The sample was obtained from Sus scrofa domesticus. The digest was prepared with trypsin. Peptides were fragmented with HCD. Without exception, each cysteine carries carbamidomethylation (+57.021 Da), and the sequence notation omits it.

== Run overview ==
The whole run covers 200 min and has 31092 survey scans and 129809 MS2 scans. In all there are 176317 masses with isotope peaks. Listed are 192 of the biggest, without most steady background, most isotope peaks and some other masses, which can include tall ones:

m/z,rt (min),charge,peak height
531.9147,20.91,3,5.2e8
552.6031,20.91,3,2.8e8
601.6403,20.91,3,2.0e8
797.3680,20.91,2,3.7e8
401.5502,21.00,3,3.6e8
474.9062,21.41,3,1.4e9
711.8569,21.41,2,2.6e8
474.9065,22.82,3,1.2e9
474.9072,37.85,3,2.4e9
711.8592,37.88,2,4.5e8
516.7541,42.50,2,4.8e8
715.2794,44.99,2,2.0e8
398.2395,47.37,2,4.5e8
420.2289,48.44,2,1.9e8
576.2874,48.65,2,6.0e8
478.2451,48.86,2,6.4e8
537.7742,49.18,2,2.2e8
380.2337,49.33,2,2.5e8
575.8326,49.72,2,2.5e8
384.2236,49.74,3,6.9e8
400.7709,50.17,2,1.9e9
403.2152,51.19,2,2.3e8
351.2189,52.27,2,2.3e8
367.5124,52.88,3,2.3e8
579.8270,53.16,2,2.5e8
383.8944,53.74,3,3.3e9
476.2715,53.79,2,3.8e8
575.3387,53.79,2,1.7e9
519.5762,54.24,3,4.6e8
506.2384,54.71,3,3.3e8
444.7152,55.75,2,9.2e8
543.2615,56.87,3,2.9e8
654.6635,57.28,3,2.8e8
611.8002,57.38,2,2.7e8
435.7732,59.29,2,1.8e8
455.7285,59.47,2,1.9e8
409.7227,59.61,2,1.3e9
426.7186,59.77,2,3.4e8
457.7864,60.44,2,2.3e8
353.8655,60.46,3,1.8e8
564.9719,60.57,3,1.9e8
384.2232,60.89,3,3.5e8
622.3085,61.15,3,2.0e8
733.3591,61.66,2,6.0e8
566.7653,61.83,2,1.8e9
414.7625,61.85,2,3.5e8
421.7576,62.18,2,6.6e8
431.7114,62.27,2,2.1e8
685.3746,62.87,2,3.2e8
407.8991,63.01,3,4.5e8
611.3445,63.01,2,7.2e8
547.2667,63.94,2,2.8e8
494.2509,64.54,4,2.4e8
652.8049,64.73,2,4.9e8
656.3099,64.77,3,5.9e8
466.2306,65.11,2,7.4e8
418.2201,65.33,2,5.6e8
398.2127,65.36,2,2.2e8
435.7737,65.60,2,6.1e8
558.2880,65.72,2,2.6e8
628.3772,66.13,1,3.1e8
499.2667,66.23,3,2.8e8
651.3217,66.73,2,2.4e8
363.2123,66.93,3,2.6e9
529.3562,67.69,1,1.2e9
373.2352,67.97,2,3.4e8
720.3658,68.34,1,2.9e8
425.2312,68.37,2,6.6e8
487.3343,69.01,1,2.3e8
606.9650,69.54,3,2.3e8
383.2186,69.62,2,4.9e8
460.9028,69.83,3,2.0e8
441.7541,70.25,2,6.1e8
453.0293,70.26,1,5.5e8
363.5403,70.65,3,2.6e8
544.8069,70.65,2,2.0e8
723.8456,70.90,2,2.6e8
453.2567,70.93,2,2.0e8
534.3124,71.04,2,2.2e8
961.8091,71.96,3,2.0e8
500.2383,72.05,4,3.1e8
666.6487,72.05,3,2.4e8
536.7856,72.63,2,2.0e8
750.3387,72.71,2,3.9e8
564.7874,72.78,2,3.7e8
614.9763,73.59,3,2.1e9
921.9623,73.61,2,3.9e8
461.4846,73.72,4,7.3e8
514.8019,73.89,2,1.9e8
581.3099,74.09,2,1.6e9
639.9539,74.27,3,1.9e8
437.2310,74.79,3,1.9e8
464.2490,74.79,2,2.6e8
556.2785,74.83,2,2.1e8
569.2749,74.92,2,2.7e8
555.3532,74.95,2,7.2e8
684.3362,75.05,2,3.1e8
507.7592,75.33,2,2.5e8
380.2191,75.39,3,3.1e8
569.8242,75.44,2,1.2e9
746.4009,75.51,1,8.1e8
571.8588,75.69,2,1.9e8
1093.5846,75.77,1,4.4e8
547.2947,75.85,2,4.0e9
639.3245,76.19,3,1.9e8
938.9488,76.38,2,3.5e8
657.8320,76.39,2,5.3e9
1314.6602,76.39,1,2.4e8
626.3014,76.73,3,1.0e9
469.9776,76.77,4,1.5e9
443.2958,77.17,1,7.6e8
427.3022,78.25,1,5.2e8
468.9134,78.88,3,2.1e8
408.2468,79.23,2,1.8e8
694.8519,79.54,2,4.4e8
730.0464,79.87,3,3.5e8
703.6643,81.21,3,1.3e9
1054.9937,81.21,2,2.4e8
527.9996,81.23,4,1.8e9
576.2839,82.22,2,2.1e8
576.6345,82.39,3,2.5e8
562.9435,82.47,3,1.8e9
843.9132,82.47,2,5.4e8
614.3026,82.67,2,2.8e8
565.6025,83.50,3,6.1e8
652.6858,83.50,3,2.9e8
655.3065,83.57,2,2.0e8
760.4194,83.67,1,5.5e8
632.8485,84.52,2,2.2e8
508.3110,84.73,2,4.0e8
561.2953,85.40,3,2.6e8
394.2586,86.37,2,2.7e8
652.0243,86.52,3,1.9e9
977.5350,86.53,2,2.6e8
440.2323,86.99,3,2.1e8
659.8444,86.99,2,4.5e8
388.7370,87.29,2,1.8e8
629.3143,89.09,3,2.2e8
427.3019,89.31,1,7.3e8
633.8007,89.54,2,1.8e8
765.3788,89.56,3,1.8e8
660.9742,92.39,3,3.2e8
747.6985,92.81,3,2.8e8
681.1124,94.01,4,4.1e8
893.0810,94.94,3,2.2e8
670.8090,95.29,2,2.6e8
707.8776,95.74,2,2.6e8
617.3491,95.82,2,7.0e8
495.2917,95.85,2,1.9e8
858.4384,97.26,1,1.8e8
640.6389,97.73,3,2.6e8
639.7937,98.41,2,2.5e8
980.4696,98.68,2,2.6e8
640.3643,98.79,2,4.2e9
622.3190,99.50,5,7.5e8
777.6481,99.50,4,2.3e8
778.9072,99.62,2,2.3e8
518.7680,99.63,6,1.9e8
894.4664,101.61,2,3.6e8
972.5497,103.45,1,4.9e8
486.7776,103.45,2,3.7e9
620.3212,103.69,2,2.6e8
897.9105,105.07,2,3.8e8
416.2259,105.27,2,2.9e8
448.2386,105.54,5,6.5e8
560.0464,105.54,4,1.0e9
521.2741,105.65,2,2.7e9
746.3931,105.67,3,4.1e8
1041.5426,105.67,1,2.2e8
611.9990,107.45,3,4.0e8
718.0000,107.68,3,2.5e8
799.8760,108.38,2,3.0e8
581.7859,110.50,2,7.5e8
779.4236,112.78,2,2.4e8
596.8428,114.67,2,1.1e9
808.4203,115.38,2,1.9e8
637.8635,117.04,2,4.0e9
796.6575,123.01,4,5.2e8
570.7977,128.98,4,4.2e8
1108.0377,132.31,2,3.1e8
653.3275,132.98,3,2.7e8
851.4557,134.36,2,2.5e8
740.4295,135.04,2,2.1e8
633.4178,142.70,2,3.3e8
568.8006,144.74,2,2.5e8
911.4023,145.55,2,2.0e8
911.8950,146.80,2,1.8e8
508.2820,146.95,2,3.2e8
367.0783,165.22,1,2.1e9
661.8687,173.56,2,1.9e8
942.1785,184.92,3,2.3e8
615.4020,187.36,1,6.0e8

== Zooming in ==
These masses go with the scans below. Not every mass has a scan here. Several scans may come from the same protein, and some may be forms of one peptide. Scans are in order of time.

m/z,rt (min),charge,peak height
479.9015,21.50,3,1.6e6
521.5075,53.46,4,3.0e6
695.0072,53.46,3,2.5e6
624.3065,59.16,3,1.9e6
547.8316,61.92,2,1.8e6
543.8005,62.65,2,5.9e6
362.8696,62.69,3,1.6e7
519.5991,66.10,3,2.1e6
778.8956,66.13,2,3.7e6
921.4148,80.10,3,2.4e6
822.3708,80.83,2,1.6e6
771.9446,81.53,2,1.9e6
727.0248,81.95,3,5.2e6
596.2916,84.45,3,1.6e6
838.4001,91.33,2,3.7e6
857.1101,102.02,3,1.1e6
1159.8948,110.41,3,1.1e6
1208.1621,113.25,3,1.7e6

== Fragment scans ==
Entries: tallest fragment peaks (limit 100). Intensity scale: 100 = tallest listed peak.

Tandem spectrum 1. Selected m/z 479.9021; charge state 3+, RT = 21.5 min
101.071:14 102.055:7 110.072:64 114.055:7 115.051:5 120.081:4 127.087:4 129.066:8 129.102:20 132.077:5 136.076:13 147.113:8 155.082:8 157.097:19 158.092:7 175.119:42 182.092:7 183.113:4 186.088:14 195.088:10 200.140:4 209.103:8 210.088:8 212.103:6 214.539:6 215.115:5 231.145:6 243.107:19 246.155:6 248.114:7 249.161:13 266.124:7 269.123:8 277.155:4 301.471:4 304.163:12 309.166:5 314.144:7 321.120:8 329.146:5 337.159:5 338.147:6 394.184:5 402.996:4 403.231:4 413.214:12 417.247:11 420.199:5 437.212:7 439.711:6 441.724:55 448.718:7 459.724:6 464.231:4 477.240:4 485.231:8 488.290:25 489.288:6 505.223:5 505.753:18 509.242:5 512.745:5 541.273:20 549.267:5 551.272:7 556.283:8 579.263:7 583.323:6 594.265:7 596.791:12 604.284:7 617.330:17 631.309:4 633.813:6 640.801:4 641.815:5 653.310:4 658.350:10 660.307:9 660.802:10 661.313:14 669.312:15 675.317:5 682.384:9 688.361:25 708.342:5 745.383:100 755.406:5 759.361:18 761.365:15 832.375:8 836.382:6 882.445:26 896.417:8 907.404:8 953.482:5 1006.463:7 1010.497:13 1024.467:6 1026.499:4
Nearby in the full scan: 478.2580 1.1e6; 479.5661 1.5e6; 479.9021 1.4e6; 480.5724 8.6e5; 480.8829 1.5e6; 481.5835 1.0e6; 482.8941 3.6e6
Likeliest peptide: unknown

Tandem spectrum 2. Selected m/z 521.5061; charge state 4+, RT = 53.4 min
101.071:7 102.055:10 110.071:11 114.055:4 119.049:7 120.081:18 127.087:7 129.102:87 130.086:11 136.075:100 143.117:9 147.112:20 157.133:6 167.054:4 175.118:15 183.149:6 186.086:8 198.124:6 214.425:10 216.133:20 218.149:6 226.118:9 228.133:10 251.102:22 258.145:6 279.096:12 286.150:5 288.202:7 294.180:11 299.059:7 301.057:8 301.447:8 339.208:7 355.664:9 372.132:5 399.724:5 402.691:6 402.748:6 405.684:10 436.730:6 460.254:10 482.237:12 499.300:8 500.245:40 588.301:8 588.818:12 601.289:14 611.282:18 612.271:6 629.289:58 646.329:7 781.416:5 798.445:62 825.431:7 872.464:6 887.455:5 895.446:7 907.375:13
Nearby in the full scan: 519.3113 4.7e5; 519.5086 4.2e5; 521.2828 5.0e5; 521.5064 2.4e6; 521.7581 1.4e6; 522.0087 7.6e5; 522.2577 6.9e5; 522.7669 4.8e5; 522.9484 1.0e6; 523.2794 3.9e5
Likeliest peptide: ERVDEYDYSKPIQGQQK (very high)
Peak labels: {"y1+": 147.11, "y4+": 460.25, "y5+": 588.30, "y7+": 798.45, "y7++": 399.72, "y10++": 588.82, "y11++": 646.33, "b2+": 286.15, "b4+": 500.25, "b5+": 629.29, "b7+": 907.38, "y1-H2O+": 129.10, "y1-NH3+": 130.09, "y2-NH3+": 258.15, "y7-NH3+": 781.42, "b4-H2O+": 482.24, "b5-H2O+": 611.28, "b5-NH3+": 612.27, "a1+": 102.06, "a5+": 601.29, "int. QG": 186.09, "int. SK-H2O": 198.12, "int. SK": 216.13, "int. YS": 251.10, "int. YD": 279.10, "Imm-Q": 101.07, "Imm-Y": 136.08}

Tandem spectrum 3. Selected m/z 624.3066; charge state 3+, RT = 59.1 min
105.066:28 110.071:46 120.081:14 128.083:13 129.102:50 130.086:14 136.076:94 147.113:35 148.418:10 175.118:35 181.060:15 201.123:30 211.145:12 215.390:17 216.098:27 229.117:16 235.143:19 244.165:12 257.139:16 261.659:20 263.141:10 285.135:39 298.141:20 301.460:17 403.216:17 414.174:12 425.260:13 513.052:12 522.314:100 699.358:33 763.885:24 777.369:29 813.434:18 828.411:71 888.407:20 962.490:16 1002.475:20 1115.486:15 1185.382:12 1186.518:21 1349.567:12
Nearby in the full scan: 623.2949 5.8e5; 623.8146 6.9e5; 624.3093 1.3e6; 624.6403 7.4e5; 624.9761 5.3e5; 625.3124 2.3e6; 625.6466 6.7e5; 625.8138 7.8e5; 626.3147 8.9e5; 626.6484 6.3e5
Likeliest peptide: SQEELREDAGAYPLHR (very high)
Peak labels: {"y1+": 175.12, "y3+": 425.26, "y4+": 522.31, "y4++": 261.66, "y7+": 813.43, "y12++": 699.36, "y13++": 763.89, "y14++": 828.41, "b2+": 216.10, "b10+": 1115.49, "b11+": 1186.52, "b12+": 1349.57, "Imm-H": 110.07, "Imm-Y": 136.08}

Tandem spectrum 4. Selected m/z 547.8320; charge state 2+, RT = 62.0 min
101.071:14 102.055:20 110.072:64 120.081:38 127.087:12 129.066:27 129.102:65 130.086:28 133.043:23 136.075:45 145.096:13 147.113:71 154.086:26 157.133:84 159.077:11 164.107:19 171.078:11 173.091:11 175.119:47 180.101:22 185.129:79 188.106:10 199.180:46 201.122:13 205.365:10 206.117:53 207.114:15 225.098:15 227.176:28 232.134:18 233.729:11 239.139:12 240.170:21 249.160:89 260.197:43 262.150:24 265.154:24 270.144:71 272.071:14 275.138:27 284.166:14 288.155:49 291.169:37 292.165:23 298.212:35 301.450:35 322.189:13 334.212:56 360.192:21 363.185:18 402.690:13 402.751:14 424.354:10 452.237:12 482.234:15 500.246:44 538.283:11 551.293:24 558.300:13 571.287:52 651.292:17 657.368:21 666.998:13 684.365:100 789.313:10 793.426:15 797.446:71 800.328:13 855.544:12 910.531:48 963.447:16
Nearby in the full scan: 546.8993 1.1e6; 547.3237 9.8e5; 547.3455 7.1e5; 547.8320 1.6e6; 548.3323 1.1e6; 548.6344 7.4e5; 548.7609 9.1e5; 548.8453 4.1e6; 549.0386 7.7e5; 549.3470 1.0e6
Likeliest peptide: ALIILAHSEK (very high)
Peak labels: {"y1+": 147.11, "y3+": 363.19, "y4+": 500.25, "y5+": 571.29, "y6+": 684.37, "y7+": 797.45, "y8+": 910.53, "b2+": 185.13, "b3+": 298.21, "y1-H2O+": 129.10, "y1-NH3+": 130.09, "y4-H2O+": 482.23, "a2+": 157.13, "int. LAH": 322.19, "Imm-E": 102.06, "Imm-H": 110.07}

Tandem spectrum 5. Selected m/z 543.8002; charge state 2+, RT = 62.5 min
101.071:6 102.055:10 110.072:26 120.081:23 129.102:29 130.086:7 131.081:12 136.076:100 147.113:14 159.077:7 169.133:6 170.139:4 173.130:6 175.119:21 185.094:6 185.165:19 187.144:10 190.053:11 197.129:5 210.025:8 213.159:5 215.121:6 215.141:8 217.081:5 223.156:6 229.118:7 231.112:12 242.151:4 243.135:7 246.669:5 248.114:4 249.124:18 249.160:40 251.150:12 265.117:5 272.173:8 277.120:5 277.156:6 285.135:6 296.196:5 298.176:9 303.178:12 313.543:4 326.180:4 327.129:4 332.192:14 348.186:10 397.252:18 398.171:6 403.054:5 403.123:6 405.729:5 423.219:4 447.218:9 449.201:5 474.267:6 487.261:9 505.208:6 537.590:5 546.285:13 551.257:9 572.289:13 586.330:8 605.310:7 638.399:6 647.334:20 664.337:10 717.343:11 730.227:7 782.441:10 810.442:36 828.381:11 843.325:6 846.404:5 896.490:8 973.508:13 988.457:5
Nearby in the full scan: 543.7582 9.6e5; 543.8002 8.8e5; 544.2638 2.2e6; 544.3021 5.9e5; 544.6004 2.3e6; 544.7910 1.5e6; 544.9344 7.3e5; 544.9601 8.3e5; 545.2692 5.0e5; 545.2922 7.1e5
Likeliest peptide: LYGDLQHLK (very high)
Peak labels: {"y1+": 147.11, "y3+": 397.25, "y5+": 638.40, "y7+": 810.44, "y7++": 405.73, "y8+": 973.51, "y8++": 487.26, "b2+": 277.16, "b4+": 449.20, "y1-H2O+": 129.10, "y1-NH3+": 130.09, "a2+": 249.16, "Imm-Q": 101.07, "Imm-H": 110.07, "Imm-Y": 136.08}

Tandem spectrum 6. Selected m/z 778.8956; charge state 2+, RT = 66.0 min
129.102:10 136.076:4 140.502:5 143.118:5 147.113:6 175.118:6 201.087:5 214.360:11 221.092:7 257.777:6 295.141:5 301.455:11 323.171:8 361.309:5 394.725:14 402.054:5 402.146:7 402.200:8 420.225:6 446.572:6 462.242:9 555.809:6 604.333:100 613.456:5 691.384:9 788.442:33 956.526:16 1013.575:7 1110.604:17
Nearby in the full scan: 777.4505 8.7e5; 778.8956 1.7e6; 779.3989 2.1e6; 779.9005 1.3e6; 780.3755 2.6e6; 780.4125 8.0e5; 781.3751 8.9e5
Likeliest peptide: GYEPPGPAPPPPPQR (very high)
Peak labels: {"y1+": 175.12, "y6+": 691.38, "y7+": 788.44, "y7++": 394.73, "y9+": 956.53, "y11+": 1110.60, "y11++": 555.81, "y12++": 604.33, "b2+": 221.09, "int. PPQ": 323.17, "int. PPPQ": 420.23, "Imm-Y": 136.08}

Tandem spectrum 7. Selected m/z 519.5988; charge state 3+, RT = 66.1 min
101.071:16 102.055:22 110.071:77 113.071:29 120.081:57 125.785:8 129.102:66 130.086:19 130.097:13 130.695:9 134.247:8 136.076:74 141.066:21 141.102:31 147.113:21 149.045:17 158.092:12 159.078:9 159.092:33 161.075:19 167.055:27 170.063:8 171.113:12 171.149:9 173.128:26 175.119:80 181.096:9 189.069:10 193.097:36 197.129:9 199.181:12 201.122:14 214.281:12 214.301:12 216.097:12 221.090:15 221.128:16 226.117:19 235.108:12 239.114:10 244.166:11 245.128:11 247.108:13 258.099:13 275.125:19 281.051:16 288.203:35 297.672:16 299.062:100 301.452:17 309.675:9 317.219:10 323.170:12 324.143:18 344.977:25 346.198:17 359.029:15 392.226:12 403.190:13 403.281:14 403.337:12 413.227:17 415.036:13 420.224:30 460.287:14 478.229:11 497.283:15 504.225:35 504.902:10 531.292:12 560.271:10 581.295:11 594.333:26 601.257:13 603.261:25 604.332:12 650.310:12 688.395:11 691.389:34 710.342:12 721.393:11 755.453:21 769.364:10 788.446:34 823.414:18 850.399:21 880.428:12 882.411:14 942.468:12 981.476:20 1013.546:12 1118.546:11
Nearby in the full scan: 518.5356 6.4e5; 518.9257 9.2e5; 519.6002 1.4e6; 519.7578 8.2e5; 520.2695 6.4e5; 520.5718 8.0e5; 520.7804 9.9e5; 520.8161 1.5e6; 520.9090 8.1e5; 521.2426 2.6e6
The same neutral mass as scan 6, in a different charge state and at about the same time. Recurring here: scan 6's b2+, y1+, y6+, y7+ and y12++.
Likeliest peptide: GYEPPGPAPPPPPQR (very high)
Peak labels: {"y1+": 175.12, "y4+": 497.28, "y5+": 594.33, "y5++": 297.67, "y6+": 691.39, "y6++": 346.20, "y7+": 788.45, "y10+": 1013.55, "y12++": 604.33, "b2+": 221.09, "b6+": 601.26, "b8+": 769.36, "y1-NH3+": 158.09, "a2+": 193.10, "int. GPA": 226.12, "int. PPQ": 323.17, "int. PPPQ": 420.22, "Imm-Q": 101.07, "Imm-E": 102.06, "Imm-Y": 136.08}

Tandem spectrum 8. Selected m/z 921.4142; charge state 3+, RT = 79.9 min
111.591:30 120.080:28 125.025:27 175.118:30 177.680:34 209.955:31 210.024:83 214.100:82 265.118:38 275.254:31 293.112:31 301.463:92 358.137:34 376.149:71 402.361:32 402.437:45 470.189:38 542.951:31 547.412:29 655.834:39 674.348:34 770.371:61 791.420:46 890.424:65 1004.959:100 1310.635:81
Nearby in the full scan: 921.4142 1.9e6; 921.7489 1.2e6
Likeliest peptide: unassigned

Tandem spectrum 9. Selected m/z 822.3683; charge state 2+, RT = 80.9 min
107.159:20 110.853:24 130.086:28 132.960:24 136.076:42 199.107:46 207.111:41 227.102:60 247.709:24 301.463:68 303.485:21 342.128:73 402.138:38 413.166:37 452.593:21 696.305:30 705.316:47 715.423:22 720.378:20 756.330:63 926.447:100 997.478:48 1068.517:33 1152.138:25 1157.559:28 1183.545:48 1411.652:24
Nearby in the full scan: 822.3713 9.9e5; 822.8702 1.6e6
Likeliest peptide: YAPEDAAGINSTCFK (high)
Peak labels: {"y6+": 756.33, "y8+": 926.45, "y9+": 997.48, "y10+": 1068.52, "y11+": 1183.55, "y13++": 705.32, "y1-NH3+": 130.09, "y13-H2O++": 696.31, "a2+": 207.11, "int. PE-CO": 199.11, "int. PE": 227.10, "int. PED": 342.13, "int. APED": 413.17, "Imm-Y": 136.08}

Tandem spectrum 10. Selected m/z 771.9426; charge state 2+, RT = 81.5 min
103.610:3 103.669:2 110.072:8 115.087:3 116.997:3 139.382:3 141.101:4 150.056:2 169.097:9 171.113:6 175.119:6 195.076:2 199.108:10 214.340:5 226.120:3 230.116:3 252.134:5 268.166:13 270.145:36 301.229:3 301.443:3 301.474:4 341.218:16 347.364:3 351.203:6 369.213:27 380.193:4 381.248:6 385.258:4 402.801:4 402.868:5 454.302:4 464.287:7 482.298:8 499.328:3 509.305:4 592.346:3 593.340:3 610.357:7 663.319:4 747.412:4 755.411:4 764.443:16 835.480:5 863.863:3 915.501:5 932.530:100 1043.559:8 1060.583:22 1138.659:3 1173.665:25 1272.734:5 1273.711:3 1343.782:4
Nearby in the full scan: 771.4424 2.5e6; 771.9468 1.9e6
Likeliest peptide: TPAVLQPAPGPQPLR at M+1 (very high)
Peak labels: {"y1+": 175.12, "y3+": 385.26, "y7+": 764.44, "y8+": 835.48, "y10+": 1060.58, "y11+": 1173.67, "y12+": 1272.73, "y13+": 1343.78, "b2+": 199.11, "b3+": 270.15, "b4+": 369.21, "b5+": 482.30, "b6+": 610.36, "b10+": 932.53, "y7-NH3+": 747.41, "y10-NH3+": 1043.56, "b3-H2O+": 252.13, "b4-H2O+": 351.20, "b5-H2O+": 464.29, "b6-H2O+": 592.35, "b10-NH3+": 915.50, "a2+": 171.11, "a4+": 341.22, "a5+": 454.30, "int. PA-CO": 141.10, "int. PA": 169.10, "int. QP": 226.12, "int. PAV": 268.17, "int. PGPQ": 380.19, "int. PAVL": 381.25, "int. PAVLQ": 509.31}

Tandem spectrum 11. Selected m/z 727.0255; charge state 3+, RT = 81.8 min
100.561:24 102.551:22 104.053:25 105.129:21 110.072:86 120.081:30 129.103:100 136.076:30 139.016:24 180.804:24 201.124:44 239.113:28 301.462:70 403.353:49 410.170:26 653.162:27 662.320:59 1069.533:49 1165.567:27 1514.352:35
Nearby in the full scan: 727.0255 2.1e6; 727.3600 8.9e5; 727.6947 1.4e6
Likeliest peptide: no peptide assigned

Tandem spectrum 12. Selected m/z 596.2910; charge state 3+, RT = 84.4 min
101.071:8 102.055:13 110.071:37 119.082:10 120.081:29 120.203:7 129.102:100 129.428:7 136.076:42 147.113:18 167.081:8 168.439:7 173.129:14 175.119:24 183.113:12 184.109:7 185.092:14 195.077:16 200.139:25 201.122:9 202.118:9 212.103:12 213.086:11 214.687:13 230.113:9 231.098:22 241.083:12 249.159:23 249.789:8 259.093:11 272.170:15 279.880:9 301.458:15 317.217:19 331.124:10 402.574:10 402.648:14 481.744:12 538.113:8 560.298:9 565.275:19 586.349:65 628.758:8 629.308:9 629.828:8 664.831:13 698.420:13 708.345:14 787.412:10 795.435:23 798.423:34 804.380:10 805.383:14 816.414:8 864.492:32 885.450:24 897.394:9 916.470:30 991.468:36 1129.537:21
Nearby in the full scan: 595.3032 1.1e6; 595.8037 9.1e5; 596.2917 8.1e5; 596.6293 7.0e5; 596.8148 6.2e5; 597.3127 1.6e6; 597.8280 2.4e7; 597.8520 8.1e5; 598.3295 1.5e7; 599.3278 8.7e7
Likeliest peptide: EELSAGDSLSPDPWKR (very high)
Peak labels: {"y1+": 175.12, "y4+": 586.35, "y6+": 798.42, "y7+": 885.45, "y11++": 629.31, "y12++": 664.83, "y13++": 708.35, "b2+": 259.09, "b2-H2O+": 241.08, "a1+": 102.06, "a2+": 231.10, "int. SAGD": 331.12}

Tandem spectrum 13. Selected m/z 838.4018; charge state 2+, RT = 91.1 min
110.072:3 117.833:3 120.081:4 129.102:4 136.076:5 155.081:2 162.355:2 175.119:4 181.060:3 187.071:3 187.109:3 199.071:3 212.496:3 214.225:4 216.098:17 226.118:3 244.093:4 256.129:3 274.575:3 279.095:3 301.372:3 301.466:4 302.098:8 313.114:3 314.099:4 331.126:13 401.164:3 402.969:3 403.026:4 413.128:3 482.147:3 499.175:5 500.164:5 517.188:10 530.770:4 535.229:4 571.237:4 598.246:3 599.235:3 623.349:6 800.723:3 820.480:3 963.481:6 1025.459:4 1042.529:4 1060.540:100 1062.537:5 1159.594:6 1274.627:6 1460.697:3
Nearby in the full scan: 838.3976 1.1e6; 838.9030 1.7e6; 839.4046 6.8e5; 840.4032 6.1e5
Likeliest peptide: SQDADVPGGPESLTFR (very high)
Peak labels: {"y1+": 175.12, "y5+": 623.35, "y9+": 963.48, "y10+": 1060.54, "y10++": 530.77, "y11+": 1159.59, "y12+": 1274.63, "y14+": 1460.70, "b2+": 216.10, "b3+": 331.13, "b5+": 517.19, "y10-H2O+": 1042.53, "b2-NH3+": 199.07, "b3-H2O+": 313.11, "b3-NH3+": 314.10, "b5-H2O+": 499.18, "b5-NH3+": 500.16, "b6-H2O+": 598.25, "b6-NH3+": 599.24, "int. PG": 155.08, "int. DA": 187.07, "int. QD": 244.09, "int. DAD": 302.10, "int. DADV": 401.16, "Imm-F": 120.08}

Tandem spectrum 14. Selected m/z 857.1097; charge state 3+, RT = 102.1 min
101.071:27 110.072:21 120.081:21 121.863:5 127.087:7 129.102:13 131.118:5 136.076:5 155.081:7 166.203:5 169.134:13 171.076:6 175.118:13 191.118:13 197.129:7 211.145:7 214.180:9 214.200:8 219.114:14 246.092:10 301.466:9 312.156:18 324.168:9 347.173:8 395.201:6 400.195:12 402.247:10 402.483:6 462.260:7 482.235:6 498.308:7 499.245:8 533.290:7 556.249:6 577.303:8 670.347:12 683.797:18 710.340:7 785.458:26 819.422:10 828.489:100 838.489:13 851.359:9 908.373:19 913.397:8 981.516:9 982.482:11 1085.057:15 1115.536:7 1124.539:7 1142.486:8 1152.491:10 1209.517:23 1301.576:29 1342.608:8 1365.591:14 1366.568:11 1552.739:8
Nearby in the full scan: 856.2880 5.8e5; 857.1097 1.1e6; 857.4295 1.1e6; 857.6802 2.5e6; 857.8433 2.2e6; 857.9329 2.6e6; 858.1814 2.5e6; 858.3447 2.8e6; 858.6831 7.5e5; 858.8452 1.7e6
Likeliest peptide: RQDTRPQDAAGPELTLPASIEFR at M+1 (low)
Peak labels: {"y1+": 175.12, "y7+": 819.42, "y20++": 1085.06, "b3+": 400.20, "b8++": 499.25, "Imm-Q": 101.07, "Imm-F": 120.08}

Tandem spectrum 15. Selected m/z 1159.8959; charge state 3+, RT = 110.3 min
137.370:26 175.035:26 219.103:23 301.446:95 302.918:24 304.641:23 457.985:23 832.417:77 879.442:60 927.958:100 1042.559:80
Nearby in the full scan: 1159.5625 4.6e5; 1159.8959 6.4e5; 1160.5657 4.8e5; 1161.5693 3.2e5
Likeliest peptide: ITSVSTGNLCTEEQTPPPGTEAYPIPTQAYPR at M+2 (low)
Peak labels: {"y7+": 832.42, "y9+": 1042.56, "y16++": 879.44, "y17++": 927.96}

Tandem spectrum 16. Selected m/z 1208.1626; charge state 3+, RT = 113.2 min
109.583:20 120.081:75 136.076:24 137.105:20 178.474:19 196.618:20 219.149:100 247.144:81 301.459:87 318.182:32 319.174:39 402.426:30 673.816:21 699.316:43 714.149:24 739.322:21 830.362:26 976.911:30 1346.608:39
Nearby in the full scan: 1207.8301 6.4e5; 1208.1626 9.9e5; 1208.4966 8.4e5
Likeliest peptide: FVAYDDDDEEEDGPAGPASYMGSTGTLMGAHDGSR at M+2 (low)
Peak labels: {"y3+": 319.17, "y7+": 699.32, "y8+": 830.36, "y14+": 1346.61, "y14++": 673.82, "y15++": 739.32, "b2+": 247.14, "b3+": 318.18, "a2+": 219.15, "Imm-F": 120.08, "Imm-Y": 136.08}

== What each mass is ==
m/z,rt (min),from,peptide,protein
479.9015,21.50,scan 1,unlabelled,-
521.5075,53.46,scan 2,ERVDEYDYSKPIQGQQK,SDHA
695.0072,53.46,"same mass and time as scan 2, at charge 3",ERVDEYDYSKPIQGQQK,SDHA
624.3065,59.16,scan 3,SQEELREDAGAYPLHR,AFDN
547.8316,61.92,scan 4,ALIILAHSEK,NQO1
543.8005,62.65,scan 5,LYGDLQHLK,SDHA
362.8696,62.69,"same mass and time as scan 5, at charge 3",LYGDLQHLK,SDHA
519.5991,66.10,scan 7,GYEPPGPAPPPPPQR,AFDN
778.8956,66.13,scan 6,GYEPPGPAPPPPPQR,AFDN
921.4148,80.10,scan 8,unlabelled,-
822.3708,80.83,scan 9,YAPEDAAGINSTCFK,AFDN
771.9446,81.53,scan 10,TPAVLQPAPGPQPLR at M+1,AFDN
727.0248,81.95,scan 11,unlabelled,-
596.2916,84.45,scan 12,EELSAGDSLSPDPWKR,AFDN
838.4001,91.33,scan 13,SQDADVPGGPESLTFR,AFDN
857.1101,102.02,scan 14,RQDTRPQDAAGPELTLPASIEFR at M+1 (uncertain),"AFDN, if the peptide is right"
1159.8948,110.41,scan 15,ITSVSTGNLCTEEQTPPPGTEAYPIPTQAYPR at M+2 (uncertain),"AFDN, if the peptide is right"
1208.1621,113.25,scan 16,FVAYDDDDEEEDGPAGPASYMGSTGTLMGAHDGSR at M+2 (uncertain),"AFDN, if the peptide is right"

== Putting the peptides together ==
- Scans 2 and 5: 2 peptides of Succinate dehydrogenase [ubiquinone] flavoprotein subunit, mitochondrial (SDHA, Q0QF01). These scans cover residues 542-550 and 599-615 of its 664 residues.
- Scans 3, 6, 7, 9, 10, 12 and 13: 6 peptides of Afadin (AFDN, A0A286ZM64). These scans cover residues 866-880, 1281-1296, 1350-1364, 1491-1506, 1691-1705 and 1768-1783 of its 1815 residues. Scans 14, 15 and 16 may belong here too.